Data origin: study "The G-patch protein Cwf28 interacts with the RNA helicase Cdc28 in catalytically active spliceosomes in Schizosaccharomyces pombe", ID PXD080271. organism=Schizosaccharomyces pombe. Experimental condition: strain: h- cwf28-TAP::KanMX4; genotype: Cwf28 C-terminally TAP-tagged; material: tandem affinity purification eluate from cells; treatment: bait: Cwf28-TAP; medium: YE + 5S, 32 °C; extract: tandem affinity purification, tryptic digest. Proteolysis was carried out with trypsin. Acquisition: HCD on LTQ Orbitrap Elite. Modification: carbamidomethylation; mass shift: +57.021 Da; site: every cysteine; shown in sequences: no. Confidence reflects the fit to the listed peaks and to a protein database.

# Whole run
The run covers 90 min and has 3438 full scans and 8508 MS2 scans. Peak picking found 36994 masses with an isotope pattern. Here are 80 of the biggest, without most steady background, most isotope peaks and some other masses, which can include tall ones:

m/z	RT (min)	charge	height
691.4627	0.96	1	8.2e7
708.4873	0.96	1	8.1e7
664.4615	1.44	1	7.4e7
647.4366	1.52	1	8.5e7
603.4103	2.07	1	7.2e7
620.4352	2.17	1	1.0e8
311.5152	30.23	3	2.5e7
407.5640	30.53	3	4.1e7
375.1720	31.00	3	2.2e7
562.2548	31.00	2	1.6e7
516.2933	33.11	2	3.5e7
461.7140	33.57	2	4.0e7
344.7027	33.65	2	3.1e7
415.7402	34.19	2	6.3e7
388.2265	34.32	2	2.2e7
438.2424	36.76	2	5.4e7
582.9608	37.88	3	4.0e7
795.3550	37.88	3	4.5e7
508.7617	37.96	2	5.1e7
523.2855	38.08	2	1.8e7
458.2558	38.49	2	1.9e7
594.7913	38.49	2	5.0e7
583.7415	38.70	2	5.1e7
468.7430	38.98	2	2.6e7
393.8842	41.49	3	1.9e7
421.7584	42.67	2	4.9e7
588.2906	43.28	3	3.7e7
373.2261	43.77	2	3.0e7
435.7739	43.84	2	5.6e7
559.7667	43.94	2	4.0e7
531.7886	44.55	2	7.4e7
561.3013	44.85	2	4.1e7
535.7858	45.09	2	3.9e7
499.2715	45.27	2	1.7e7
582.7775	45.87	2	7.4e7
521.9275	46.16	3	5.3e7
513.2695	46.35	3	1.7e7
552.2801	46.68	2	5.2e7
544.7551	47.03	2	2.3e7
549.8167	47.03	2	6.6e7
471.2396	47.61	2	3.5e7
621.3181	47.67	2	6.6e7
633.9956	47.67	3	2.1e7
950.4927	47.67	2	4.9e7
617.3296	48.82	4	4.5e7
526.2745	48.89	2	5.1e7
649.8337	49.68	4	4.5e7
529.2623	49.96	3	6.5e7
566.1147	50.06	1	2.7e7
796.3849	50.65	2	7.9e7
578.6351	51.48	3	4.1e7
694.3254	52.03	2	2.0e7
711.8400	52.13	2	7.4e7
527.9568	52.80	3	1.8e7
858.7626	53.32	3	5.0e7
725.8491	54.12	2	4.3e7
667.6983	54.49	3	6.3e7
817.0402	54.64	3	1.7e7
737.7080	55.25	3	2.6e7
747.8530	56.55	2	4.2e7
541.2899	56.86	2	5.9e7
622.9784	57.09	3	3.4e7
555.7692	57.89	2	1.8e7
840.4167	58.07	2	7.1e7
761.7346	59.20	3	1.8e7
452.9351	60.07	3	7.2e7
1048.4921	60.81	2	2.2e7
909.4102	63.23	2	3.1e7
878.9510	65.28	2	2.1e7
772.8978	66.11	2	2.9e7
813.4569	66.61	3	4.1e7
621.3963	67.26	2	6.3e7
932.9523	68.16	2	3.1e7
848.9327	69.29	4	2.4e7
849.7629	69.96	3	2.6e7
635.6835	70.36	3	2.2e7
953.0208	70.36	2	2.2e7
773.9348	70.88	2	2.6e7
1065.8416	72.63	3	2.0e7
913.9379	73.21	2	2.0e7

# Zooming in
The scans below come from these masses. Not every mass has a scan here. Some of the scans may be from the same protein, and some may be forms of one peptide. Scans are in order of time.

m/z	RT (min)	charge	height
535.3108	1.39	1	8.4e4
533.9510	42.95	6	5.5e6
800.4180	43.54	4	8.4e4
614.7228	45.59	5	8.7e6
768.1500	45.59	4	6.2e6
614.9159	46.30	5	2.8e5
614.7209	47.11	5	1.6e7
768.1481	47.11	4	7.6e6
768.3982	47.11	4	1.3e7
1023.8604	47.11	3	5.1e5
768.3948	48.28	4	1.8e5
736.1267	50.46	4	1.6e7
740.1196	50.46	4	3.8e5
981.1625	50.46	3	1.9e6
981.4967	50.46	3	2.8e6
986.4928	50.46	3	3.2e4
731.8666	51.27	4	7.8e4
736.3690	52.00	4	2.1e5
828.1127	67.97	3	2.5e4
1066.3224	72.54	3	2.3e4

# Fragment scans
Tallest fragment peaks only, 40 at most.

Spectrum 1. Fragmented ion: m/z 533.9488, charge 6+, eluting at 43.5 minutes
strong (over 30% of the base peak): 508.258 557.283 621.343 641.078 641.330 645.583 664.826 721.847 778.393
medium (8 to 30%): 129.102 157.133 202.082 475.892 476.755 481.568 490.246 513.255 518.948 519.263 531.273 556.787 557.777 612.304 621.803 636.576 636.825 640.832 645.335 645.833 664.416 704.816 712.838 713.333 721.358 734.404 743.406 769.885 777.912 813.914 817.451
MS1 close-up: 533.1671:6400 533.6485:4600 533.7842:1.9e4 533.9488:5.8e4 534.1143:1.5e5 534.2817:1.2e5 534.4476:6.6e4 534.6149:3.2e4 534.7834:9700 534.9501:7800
Putative peptide: KTMFLPVKPLESNSALNSQ[Deamidated]NEHTEVQKK (prob. 25%); or KTMFLPVKPLESNSALNSQN[Deamidated]EHTEVQKK (prob. 20%); or KTMFLPVKPLESNSALNSQNEHTEVQ[Deamidated]KK (prob. 20%); or KTMFLPVKPLESNSALNSQNEHTEVQKK as its M+1 isotope (prob. 5%)
Source protein: Pre-mRNA-splicing factor cwf28 (cwf28, O43031), if the peptide is right
Peak assignments under the best match: 556.787 [y9++] | 664.826 [y11++] | 721.847 [y12++] | 481.568 [y12+++] | 778.393 [y13++] | 519.263 [y13+++] | 813.914 [y14++] | 508.258 [b4] | 621.343 [b5] | 743.406 [b13++] | 129.102 [y1-H2O] | 612.304 [y10-H2O++] | 712.838 [y12-H2O++] | 713.333 [y12-NH3++] | 769.885 [y13-NH3++] | 490.246 [b4-H2O] | 734.404 [b13-H2O++] | 777.912 [b14-H2O++] | 202.082 [SN internal]

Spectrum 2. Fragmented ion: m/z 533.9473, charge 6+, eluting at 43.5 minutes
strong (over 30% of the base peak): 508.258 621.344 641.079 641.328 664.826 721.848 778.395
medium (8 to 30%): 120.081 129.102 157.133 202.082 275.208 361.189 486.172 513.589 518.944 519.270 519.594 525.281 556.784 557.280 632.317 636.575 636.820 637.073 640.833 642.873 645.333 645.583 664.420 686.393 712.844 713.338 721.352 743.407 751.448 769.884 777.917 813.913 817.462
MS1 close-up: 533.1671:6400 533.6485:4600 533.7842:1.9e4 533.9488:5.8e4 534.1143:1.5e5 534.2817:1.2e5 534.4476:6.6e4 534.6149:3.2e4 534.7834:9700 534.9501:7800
Putative peptide: KTMFLPVKPLESNSALNSQNEHTEVQ[Deamidated]KK (prob. 35%); or KTMFLPVKPLESNSALNSQN[Deamidated]EHTEVQKK (prob. 30%); or KTMFLPVKPLESNSALNSQ[Deamidated]NEHTEVQKK (prob. 15%)
Source protein: Pre-mRNA-splicing factor cwf28 (cwf28, O43031), if the peptide is right
Peak assignments under the best match: 275.208 [y2] | 557.280 [y9++] | 664.826 [y11++] | 721.848 [y12++] | 778.395 [y13++] | 519.270 [y13+++] | 813.913 [y14++] | 361.189 [b3] | 508.258 [b4] | 621.344 [b5] | 817.462 [b7] | 642.873 [b11++] | 686.393 [b12++] | 743.407 [b13++] | 129.102 [y1-H2O] | 712.844 [y12-H2O++] | 713.338 [y12-NH3++] | 769.884 [y13-NH3++] | 777.917 [b14-H2O++] | 202.082 [SN internal] | 120.081 [imm. F]

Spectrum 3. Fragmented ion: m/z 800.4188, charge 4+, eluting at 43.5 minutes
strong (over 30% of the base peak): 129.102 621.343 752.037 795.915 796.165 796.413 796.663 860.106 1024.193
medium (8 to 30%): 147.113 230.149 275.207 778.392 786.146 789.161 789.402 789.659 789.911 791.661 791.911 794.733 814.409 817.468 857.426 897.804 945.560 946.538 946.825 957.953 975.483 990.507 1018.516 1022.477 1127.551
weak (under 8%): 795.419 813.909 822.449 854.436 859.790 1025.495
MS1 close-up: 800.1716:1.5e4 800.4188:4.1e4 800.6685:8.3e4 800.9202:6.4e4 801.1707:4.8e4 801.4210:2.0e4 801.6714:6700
Putative peptide: KTMFLPVKPLESNSALNSQNEHTEVQ[Deamidated]KK (prob. 30%); or KTMFLPVKPLESNSALNSQN[Deamidated]EHTEVQKK (prob. 20%); or KTMFLPVKPLESNSALNSQ[Deamidated]NEHTEVQKK (prob. 20%); or KTMFLPVKPLESNSALN[Deamidated]SQNEHTEVQKK (prob. 20%)
Source protein: Pre-mRNA-splicing factor cwf28 (cwf28, O43031)
Peak assignments under the best match: 147.113 [y1] | 275.207 [y2] | 778.392 [y13++] | 813.909 [y14++] | 857.426 [y15++] | 957.953 [y17++] | 1022.477 [y18++] | 1127.551 [y20++] | 752.037 [y20+++] | 794.733 [y21+++] | 860.106 [y23+++] | 897.804 [y24+++] | 946.825 [y25+++] | 990.507 [y26+++] | 1024.193 [y27+++] | 230.149 [b2] | 621.343 [b5] | 817.468 [b7] | 945.560 [b8] | 822.449 [b15++] | 975.483 [b26+++] | 129.102 [y1-H2O] | 795.915 [prec-H2O++++] | 796.165 [prec-NH3++++] | 796.413 [prec-NH3++++ isotope] | 796.663 [prec-NH3++++ 2nd isotope] | 814.409 [y14++ isotope]

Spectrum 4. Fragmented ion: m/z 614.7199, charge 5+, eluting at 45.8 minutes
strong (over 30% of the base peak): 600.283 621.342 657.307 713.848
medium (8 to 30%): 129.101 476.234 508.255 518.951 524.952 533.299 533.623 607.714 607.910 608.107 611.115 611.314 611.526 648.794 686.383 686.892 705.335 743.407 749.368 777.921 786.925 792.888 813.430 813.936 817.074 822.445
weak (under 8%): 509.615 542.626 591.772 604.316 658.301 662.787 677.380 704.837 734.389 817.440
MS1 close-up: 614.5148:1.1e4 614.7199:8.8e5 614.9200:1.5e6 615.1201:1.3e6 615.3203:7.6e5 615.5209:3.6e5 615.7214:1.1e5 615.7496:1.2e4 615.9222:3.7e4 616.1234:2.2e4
Putative peptide: KTMFLPVKPLESNSALNSQNEHTEVQK (prob. 90%)
Source protein: Pre-mRNA-splicing factor cwf28 (cwf28, O43031)
Peak assignments: 600.283 [y10++] | 657.307 [y11++] | 713.848 [y12++] | 476.234 [y12+++] | 749.368 [y13++] | 792.888 [y14++] | 817.074 [y22+++] | 508.255 [b4] | 621.342 [b5] | 686.383 [b12++] | 743.407 [b13++] | 786.925 [b14++] | 524.952 [b14+++] | 822.445 [b15++] | 129.101 [y1-H2O] | 591.772 [y10-NH3++] | 648.794 [y11-NH3++] | 704.837 [y12-H2O++] | 705.335 [y12-NH3++] | 604.316 [b5-NH3] | 677.380 [b12-H2O++] | 777.921 [b14-H2O++] | 813.430 [b15-H2O++] | 813.936 [b15-NH3++] | 611.115 [prec-H2O^5] | 611.314 [prec-NH3^5]

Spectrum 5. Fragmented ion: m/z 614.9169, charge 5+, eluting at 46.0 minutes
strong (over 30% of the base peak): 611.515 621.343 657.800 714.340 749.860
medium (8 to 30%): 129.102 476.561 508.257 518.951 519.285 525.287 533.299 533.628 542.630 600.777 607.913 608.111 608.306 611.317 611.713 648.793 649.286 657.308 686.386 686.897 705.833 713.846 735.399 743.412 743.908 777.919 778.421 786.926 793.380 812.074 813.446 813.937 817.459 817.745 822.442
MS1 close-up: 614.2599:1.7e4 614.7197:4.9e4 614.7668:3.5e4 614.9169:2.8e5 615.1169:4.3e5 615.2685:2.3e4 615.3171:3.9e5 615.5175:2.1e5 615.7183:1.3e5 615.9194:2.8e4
Putative peptide: KTMFLPVKPLESNSALNSQNEHTEVQ[Deamidated]K (prob. 35%); or KTMFLPVKPLESNSALNSQN[Deamidated]EHTEVQK (prob. 25%); or KTMFLPVKPLESNSALNSQ[Deamidated]NEHTEVQK (prob. 25%)
Source protein: Pre-mRNA-splicing factor cwf28 (cwf28, O43031), if the peptide is right
Peak assignments under the best match: 600.777 [y10++] | 657.800 [y11++] | 714.340 [y12++] | 476.561 [y12+++] | 749.860 [y13++] | 793.380 [y14++] | 508.257 [b4] | 621.343 [b5] | 817.459 [b7] | 686.386 [b12++] | 743.412 [b13++] | 786.926 [b14++] | 822.442 [b15++] | 129.102 [y1-H2O] | 648.793 [y11-H2O++] | 649.286 [y11-NH3++] | 705.833 [y12-NH3++] | 777.919 [b14-H2O++] | 778.421 [b14-NH3++] | 813.446 [b15-H2O++] | 813.937 [b15-NH3++] | 611.317 [prec-H2O^5] | 611.515 [prec-NH3^5] | 611.713 [prec-NH3^5 isotope] | 743.908 [b13++ isotope]

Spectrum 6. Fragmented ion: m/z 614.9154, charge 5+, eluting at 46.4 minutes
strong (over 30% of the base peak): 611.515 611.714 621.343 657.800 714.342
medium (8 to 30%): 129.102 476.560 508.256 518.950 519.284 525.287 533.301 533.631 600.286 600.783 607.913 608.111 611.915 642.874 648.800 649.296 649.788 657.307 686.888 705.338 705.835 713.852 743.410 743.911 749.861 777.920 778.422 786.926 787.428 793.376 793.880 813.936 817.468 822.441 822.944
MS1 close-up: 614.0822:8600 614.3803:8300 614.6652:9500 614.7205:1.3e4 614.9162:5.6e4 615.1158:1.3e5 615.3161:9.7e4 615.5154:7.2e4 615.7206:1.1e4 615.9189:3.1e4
Putative peptide: KTMFLPVKPLESNSALN[Deamidated]SQNEHTEVQK (prob. 40%); or KTMFLPVKPLESNSALNSQNEHTEVQ[Deamidated]K (prob. 20%); or KTMFLPVKPLESNSALNSQN[Deamidated]EHTEVQK (prob. 15%); or KTMFLPVKPLESNSALNSQ[Deamidated]NEHTEVQK (prob. 15%)
Source protein: Pre-mRNA-splicing factor cwf28 (cwf28, O43031)
Peak assignments under the best match: 600.286 [y10++] | 657.800 [y11++] | 714.342 [y12++] | 476.560 [y12+++] | 749.861 [y13++] | 793.376 [y14++] | 508.256 [b4] | 621.343 [b5] | 817.468 [b7] | 642.874 [b11++] | 743.410 [b13++] | 786.926 [b14++] | 822.441 [b15++] | 129.102 [y1-H2O] | 648.800 [y11-H2O++] | 705.338 [y12-H2O++] | 705.835 [y12-NH3++] | 777.920 [b14-H2O++] | 813.936 [b15-NH3++] | 611.515 [prec-NH3^5] | 611.714 [prec-NH3^5 isotope] | 611.915 [prec-NH3^5 2nd isotope] | 743.911 [b13++ isotope] | 778.422 [b14-H2O++ isotope] | 787.428 [b14++ isotope] | 793.880 [y14++ isotope] | 822.944 [b15++ isotope]

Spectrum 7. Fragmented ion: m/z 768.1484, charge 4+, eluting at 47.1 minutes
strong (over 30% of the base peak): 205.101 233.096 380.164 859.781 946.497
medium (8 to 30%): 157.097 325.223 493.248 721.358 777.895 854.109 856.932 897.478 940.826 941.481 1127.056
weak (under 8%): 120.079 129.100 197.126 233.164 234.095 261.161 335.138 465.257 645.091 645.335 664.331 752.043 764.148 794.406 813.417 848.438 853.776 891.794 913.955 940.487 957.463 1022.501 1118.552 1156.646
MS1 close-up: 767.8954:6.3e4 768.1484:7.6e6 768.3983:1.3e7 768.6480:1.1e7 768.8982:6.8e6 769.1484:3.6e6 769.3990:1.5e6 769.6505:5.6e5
Putative peptide: TMFLPVKPLESNSALNSQNEHTEVQKK (prob. 90%)
Source protein: Pre-mRNA-splicing factor cwf28 (cwf28, O43031)
Peak assignments: 664.331 [y11++] | 721.358 [y12++] | 777.895 [y13++] | 813.417 [y14++] | 856.932 [y15++] | 913.955 [y16++] | 957.463 [y17++] | 1127.056 [y20++] | 794.406 [y21+++] | 859.781 [y23+++] | 897.478 [y24+++] | 946.497 [y25+++] | 233.096 [b2] | 380.164 [b3] | 493.248 [b4] | 1156.646 [b10] | 1118.552 [y20-NH3++] | 205.101 [a2] | 233.164 [FL-CO internal] | 261.161 [FL internal] | 325.223 [PVK internal] | 120.079 [imm. F]

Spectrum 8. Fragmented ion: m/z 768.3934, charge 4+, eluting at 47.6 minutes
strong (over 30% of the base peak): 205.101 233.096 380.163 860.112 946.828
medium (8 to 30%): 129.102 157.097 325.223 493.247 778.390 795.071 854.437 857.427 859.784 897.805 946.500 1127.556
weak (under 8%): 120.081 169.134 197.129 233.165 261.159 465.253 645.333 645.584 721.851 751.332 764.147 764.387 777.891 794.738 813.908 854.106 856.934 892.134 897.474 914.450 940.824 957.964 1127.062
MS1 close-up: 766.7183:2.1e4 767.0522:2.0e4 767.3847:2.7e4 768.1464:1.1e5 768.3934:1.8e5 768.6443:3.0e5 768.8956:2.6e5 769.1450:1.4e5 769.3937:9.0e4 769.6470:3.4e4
Putative peptide: TMFLPVKPLESNSALNSQN[Deamidated]EHTEVQKK (prob. 25%); or TMFLPVKPLESNSALNSQ[Deamidated]NEHTEVQKK (prob. 20%); or TMFLPVKPLESNSALNSQNEHTEVQ[Deamidated]KK (prob. 20%); or TMFLPVKPLESNSALN[Deamidated]SQNEHTEVQKK (prob. 20%)
Source protein: Pre-mRNA-splicing factor cwf28 (cwf28, O43031)
Peak assignments under the best match: 721.851 [y12++] | 778.390 [y13++] | 813.908 [y14++] | 857.427 [y15++] | 914.450 [y16++] | 957.964 [y17++] | 1127.556 [y20++] | 794.738 [y21+++] | 860.112 [y23+++] | 897.805 [y24+++] | 946.828 [y25+++] | 233.096 [b2] | 380.163 [b3] | 493.247 [b4] | 129.102 [y1-H2O] | 205.101 [a2] | 465.253 [a4] | 764.147 [prec-NH3++++] | 169.134 [PV-CO internal] | 197.129 [PV internal] | 233.165 [FL-CO internal] | 261.159 [FL internal] | 325.223 [PVK internal] | 120.081 [imm. F] | 795.071 [y21+++ isotope]

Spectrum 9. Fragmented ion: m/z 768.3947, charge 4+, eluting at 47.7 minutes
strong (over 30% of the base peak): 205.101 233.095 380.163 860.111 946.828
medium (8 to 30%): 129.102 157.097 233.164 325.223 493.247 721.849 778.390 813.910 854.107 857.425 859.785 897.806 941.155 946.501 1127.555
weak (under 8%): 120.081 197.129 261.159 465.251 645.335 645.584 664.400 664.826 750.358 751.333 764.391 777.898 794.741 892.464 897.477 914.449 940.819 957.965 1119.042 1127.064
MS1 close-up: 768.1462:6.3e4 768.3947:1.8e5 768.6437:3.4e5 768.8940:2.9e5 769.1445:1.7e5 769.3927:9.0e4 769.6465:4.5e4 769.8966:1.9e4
Putative peptide: TMFLPVKPLESNSALNSQN[Deamidated]EHTEVQKK (prob. 30%); or TMFLPVKPLESNSALNSQ[Deamidated]NEHTEVQKK (prob. 30%); or TMFLPVKPLESNSALNSQNEHTEVQ[Deamidated]KK (prob. 25%)
Source protein: Pre-mRNA-splicing factor cwf28 (cwf28, O43031), if the peptide is right
Peak assignments under the best match: 664.826 [y11++] | 721.849 [y12++] | 778.390 [y13++] | 813.910 [y14++] | 857.425 [y15++] | 914.449 [y16++] | 957.965 [y17++] | 1127.555 [y20++] | 794.741 [y21+++] | 860.111 [y23+++] | 897.806 [y24+++] | 946.828 [y25+++] | 233.095 [b2] | 380.163 [b3] | 493.247 [b4] | 129.102 [y1-H2O] | 1119.042 [y20-NH3++] | 205.101 [a2] | 465.251 [a4] | 197.129 [PV internal] | 233.164 [FL-CO internal] | 261.159 [FL internal] | 325.223 [PVK internal] | 664.400 [PVKPLE internal] | 120.081 [imm. F]

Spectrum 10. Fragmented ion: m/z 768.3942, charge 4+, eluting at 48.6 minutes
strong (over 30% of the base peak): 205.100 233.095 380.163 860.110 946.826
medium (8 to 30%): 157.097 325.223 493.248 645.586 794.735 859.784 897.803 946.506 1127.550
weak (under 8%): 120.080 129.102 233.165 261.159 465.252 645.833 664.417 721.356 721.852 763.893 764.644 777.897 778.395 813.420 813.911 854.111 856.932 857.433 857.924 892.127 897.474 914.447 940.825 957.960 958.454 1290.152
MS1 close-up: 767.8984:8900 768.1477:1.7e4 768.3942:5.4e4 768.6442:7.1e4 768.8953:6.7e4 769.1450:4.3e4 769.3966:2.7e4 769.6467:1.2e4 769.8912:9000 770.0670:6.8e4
Against scan 7, the neutral mass is about 0.98 Da heavier. Recurring here: scan 7's b2, b3, b4, y12++, y13++, y14++ and y15++. Shifted by that mass, divided by the ion's charge: that scan's y16++ to 914.447, y17++ to 957.960, y20++ to 1127.550, y21+++ to 794.735, y23+++ to 860.110.
Putative peptide: TMFLPVKPLESN[Deamidated]SALNSQNEHTEVQKK (prob. 75%)
Source protein: Pre-mRNA-splicing factor cwf28 (cwf28, O43031), if the peptide is right
Peak assignments: 721.356 [y12++] | 777.897 [y13++] | 813.420 [y14++] | 856.932 [y15++] | 914.447 [y16++] | 957.960 [y17++] | 1127.550 [y20++] | 794.735 [y21+++] | 860.110 [y23+++] | 897.803 [y24+++] | 946.826 [y25+++] | 233.095 [b2] | 380.163 [b3] | 493.248 [b4] | 129.102 [y1-H2O] | 205.100 [a2] | 465.252 [a4] | 763.893 [prec-H2O++++] | 233.165 [FL-CO internal] | 261.159 [FL internal] | 325.223 [PVK internal] | 120.080 [imm. F] | 778.395 [y13++ isotope] | 857.433 [y15++ isotope] | 958.454 [y17++ isotope]

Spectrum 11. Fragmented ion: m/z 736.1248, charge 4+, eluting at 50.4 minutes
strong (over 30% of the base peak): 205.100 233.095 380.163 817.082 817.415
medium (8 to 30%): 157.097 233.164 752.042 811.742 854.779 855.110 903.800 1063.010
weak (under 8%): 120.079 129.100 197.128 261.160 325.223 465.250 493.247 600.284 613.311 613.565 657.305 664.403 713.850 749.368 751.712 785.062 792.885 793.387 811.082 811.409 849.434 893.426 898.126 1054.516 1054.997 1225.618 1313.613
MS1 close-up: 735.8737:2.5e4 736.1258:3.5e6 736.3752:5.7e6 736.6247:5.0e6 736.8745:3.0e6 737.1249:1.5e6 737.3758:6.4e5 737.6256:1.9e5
Against scan 4, the neutral mass is about 128.09 Da lighter. The peaks in common include that scan's y10++, y11++, y12++, y13++, y14++ and y22+++. Moved by the same mass: scan 4's b4 to 380.163 (b3 here), b5 to 493.247 (b4 here).
Putative peptide: TMFLPVKPLESNSALNSQNEHTEVQK (prob. 90%)
Source protein: Pre-mRNA-splicing factor cwf28 (cwf28, O43031)
Peak assignments: 600.284 [y10++] | 1313.613 [y11] | 657.305 [y11++] | 713.850 [y12++] | 749.368 [y13++] | 792.885 [y14++] | 893.426 [y16++] | 1063.010 [y19++] | 751.712 [y20+++] | 817.082 [y22+++] | 854.779 [y23+++] | 903.800 [y24+++] | 233.095 [b2] | 380.163 [b3] | 493.247 [b4] | 205.100 [a2] | 465.250 [a4] | 197.128 [PV internal] | 233.164 [FL-CO internal] | 261.160 [FL internal] | 325.223 [PVK internal] | 664.403 [PVKPLE internal] | 120.079 [imm. F] | 752.042 [y20+++ isotope] | 793.387 [y14++ isotope] | 817.415 [y22+++ isotope] | 855.110 [y23+++ isotope]

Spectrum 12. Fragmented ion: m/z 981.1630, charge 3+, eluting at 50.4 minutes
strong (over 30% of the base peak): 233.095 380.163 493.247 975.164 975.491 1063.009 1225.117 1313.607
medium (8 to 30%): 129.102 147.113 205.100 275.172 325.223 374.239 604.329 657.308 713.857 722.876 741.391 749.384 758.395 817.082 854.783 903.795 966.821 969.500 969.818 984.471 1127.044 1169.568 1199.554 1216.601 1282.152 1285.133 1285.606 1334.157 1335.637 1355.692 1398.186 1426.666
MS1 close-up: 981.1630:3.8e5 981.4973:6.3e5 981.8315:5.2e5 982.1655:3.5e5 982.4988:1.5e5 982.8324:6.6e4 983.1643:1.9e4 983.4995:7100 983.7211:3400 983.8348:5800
Same neutral mass as scan 11, at another charge and at about the same time. Shared peaks include that scan's b2, b3, b4, y11, y11++, y19++ and y24+++.
Putative peptide: TMFLPVKPLESNSALNSQNEHTEVQK (prob. 99%)
Source protein: Pre-mRNA-splicing factor cwf28 (cwf28, O43031)
Peak assignments: 147.113 [y1] | 275.172 [y2] | 374.239 [y3] | 604.329 [y5] | 741.391 [y6] | 984.471 [y8] | 1199.554 [y10] | 1313.607 [y11] | 657.308 [y11++] | 1063.009 [y19++] | 1225.117 [y22++] | 903.795 [y24+++] | 233.095 [b2] | 380.163 [b3] | 493.247 [b4] | 722.876 [b13++] | 758.395 [b14++] | 1169.568 [b21++] | 1334.157 [b24++] | 1398.186 [b25++] | 129.102 [y1-H2O] | 1216.601 [y22-NH3++] | 749.384 [b14-H2O++] | 205.100 [a2] | 975.164 [prec-H2O+++] | 975.491 [prec-NH3+++] | 325.223 [PVK internal]

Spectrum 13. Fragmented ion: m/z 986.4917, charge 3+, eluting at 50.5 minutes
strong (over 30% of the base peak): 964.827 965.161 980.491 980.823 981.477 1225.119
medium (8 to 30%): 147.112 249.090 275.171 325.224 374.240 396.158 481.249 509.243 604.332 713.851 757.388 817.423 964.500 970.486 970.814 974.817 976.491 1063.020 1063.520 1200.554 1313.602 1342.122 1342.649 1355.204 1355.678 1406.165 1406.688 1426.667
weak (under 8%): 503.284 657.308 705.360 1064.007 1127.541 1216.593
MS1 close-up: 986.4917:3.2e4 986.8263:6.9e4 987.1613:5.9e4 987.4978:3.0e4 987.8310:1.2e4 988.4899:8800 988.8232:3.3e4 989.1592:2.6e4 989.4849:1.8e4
Against scan 11, the neutral mass is about 15.98 Da heavier. Shared peaks include that scan's y11, y11++, y12++ and y19++. Moved by the same mass: that scan's b4 to 509.243.
Putative peptide: TM[Oxidation]FLPVKPLESNSALNSQNEHTEVQK (prob. 90%)
Source protein: Pre-mRNA-splicing factor cwf28 (cwf28, O43031)
Peak assignments: 147.112 [y1] | 275.171 [y2] | 374.240 [y3] | 503.284 [y4] | 604.332 [y5] | 1313.602 [y11] | 657.308 [y11++] | 713.851 [y12++] | 1063.020 [y19++] | 1225.119 [y22++] | 1355.204 [y24++] | 249.090 [b2] | 396.158 [b3] | 509.243 [b4] | 705.360 [b6] | 1406.165 [b25++] | 1216.593 [y22-NH3++] | 757.388 [b14-H2O++] | 481.249 [a4] | 965.161 [prec-CH4SO+++] | 980.491 [prec-H2O+++] | 980.823 [prec-NH3+++] | 325.224 [PVK internal] | 1063.520 [y19++ isotope]

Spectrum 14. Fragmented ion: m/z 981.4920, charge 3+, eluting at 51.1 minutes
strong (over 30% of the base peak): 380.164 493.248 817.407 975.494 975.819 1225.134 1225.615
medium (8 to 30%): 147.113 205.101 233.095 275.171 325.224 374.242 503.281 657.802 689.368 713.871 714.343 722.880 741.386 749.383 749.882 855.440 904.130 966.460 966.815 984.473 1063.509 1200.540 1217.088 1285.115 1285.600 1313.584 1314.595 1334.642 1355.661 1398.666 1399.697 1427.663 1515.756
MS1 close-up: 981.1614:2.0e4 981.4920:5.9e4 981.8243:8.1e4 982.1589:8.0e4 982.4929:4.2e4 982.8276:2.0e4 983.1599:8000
Relative to scan 11, the neutral mass is about 0.98 Da heavier. Recurring here: that scan's b2, b3 and b4. Moved by the same mass, divided by the ion's charge: that scan's y11 to 1314.595, y11++ to 657.802, y12++ to 714.343, y19++ to 1063.509, y24+++ to 904.130.
Putative peptide: TMFLPVKPLESNSALNSQ[Deamidated]NEHTEVQK (prob. 90%)
Source protein: Pre-mRNA-splicing factor cwf28 (cwf28, O43031)
Peak assignments: 147.113 [y1] | 275.171 [y2] | 374.242 [y3] | 503.281 [y4] | 741.386 [y6] | 984.473 [y8] | 1200.540 [y10] | 1314.595 [y11] | 657.802 [y11++] | 1427.663 [y12] | 714.343 [y12++] | 1063.509 [y19++] | 1225.615 [y22++] | 904.130 [y24+++] | 233.095 [b2] | 380.164 [b3] | 493.248 [b4] | 689.368 [b6] | 722.880 [b13++] | 1285.115 [b23++] | 1334.642 [b24++] | 1398.666 [b25++] | 966.460 [y8-H2O] | 1217.088 [y22-NH3++] | 713.871 [b13-H2O++] | 749.383 [b14-H2O++] | 749.882 [b14-NH3++] | 205.101 [a2] | 975.494 [prec-H2O+++] | 975.819 [prec-NH3+++] | 325.224 [PVK internal]

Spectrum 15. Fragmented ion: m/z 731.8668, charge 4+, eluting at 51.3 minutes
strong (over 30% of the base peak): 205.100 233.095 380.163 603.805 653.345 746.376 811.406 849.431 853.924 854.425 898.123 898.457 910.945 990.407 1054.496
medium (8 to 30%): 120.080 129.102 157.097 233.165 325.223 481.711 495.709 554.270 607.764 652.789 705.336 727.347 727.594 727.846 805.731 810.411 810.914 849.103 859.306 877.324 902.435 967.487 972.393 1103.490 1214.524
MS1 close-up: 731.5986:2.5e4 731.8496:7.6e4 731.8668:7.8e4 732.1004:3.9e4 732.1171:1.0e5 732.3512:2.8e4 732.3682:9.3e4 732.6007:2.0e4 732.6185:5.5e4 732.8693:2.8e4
Putative peptide: TMFLPVKPLESNSALNSQN[Ammonia-loss]EHTEVQK (prob. 10%); or TMFLPVKPLESNSALN[Ammonia-loss]SQNEHTEVQK (prob. 10%); or TMFLPVKPLESNSALNSQNEHTEVQ[Ammonia-loss]K (prob. 5%); or TMFLPVKPLESNSALNSQ[Ammonia-loss]NEHTEVQK (prob. 5%)
Source protein: Pre-mRNA-splicing factor cwf28 (cwf28, O43031), if the peptide is right
Peak assignments under the best match: 705.336 [y12++] | 1054.496 [y19++] | 811.406 [y22+++] | 849.103 [y23+++] | 898.123 [y24+++] | 233.095 [b2] | 380.163 [b3] | 129.102 [y1-H2O] | 205.100 [a2] | 325.223 [PVK internal] | 120.080 [imm. F] | 849.431 [y23+++ isotope] | 898.457 [y24+++ isotope]

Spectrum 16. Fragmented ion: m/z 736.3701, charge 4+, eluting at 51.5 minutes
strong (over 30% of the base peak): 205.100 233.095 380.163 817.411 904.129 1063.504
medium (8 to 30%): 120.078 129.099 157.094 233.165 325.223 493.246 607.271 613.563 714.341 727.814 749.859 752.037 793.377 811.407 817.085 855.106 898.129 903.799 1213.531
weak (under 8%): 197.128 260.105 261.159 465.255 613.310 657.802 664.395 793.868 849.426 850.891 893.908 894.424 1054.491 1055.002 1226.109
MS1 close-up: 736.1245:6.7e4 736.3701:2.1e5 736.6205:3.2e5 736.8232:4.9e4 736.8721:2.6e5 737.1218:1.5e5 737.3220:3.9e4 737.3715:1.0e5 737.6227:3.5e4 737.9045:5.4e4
Putative peptide: TMFLPVKPLESNSALNSQNEHTEVQ[Deamidated]K (prob. 25%); or TMFLPVKPLESNSALNSQN[Deamidated]EHTEVQK (prob. 20%); or TMFLPVKPLESNSALNSQ[Deamidated]NEHTEVQK (prob. 20%); or TMFLPVKPLESNSALN[Deamidated]SQNEHTEVQK (prob. 20%)
Source protein: Pre-mRNA-splicing factor cwf28 (cwf28, O43031)
Peak assignments under the best match: 657.802 [y11++] | 714.341 [y12++] | 749.859 [y13++] | 793.377 [y14++] | 893.908 [y16++] | 1063.504 [y19++] | 752.037 [y20+++] | 817.411 [y22+++] | 855.106 [y23+++] | 904.129 [y24+++] | 233.095 [b2] | 380.163 [b3] | 493.246 [b4] | 1054.491 [y19-H2O++] | 205.100 [a2] | 465.255 [a4] | 197.128 [PV internal] | 233.165 [FL-CO internal] | 261.159 [FL internal] | 325.223 [PVK internal]

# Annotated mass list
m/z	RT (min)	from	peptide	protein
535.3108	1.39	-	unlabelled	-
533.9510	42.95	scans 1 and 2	KTMFLPVKPLESNSALNSQNEHTEVQ[Deamidated]KK (only a guess)	cwf28, if the peptide is right
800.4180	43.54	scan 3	KTMFLPVKPLESNSALNSQNEHTEVQ[Deamidated]KK (site uncertain)	cwf28
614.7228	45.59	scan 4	KTMFLPVKPLESNSALNSQNEHTEVQK	cwf28
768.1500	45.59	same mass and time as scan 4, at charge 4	KTMFLPVKPLESNSALNSQNEHTEVQK	cwf28
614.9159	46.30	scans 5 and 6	KTMFLPVKPLESNSALN[Deamidated]SQNEHTEVQK (site uncertain)	cwf28
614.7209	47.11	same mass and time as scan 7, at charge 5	TMFLPVKPLESNSALNSQNEHTEVQKK	cwf28
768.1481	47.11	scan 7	TMFLPVKPLESNSALNSQNEHTEVQKK	cwf28
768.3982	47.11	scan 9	TMFLPVKPLESNSALNSQN[Deamidated]EHTEVQKK (only a guess)	cwf28, if the peptide is right
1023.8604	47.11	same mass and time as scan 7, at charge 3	TMFLPVKPLESNSALNSQNEHTEVQKK	cwf28
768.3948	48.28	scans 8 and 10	TMFLPVKPLESN[Deamidated]SALNSQNEHTEVQKK (uncertain)	cwf28, if the peptide is right
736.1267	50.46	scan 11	TMFLPVKPLESNSALNSQNEHTEVQK	cwf28
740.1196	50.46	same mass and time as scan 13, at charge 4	TM[Oxidation]FLPVKPLESNSALNSQNEHTEVQK	cwf28
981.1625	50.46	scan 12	TMFLPVKPLESNSALNSQNEHTEVQK	cwf28
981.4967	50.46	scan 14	TMFLPVKPLESNSALNSQ[Deamidated]NEHTEVQK	cwf28
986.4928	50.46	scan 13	TM[Oxidation]FLPVKPLESNSALNSQNEHTEVQK	cwf28
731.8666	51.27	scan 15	TMFLPVKPLESNSALNSQN[Ammonia-loss]EHTEVQK (only a guess)	cwf28, if the peptide is right
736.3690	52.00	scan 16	TMFLPVKPLESNSALNSQNEHTEVQ[Deamidated]K (site uncertain)	cwf28
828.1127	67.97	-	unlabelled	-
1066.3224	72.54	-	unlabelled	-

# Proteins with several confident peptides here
- Scans 3, 4, 6, 7, 8, 11, 12, 13, 14 and 16: 4 peptides of Pre-mRNA-splicing factor cwf28 (cwf28, O43031). These scans cover residues 247-274 of its 381 residues. Scans 1, 2, 5, 9, 10 and 15 may belong here too.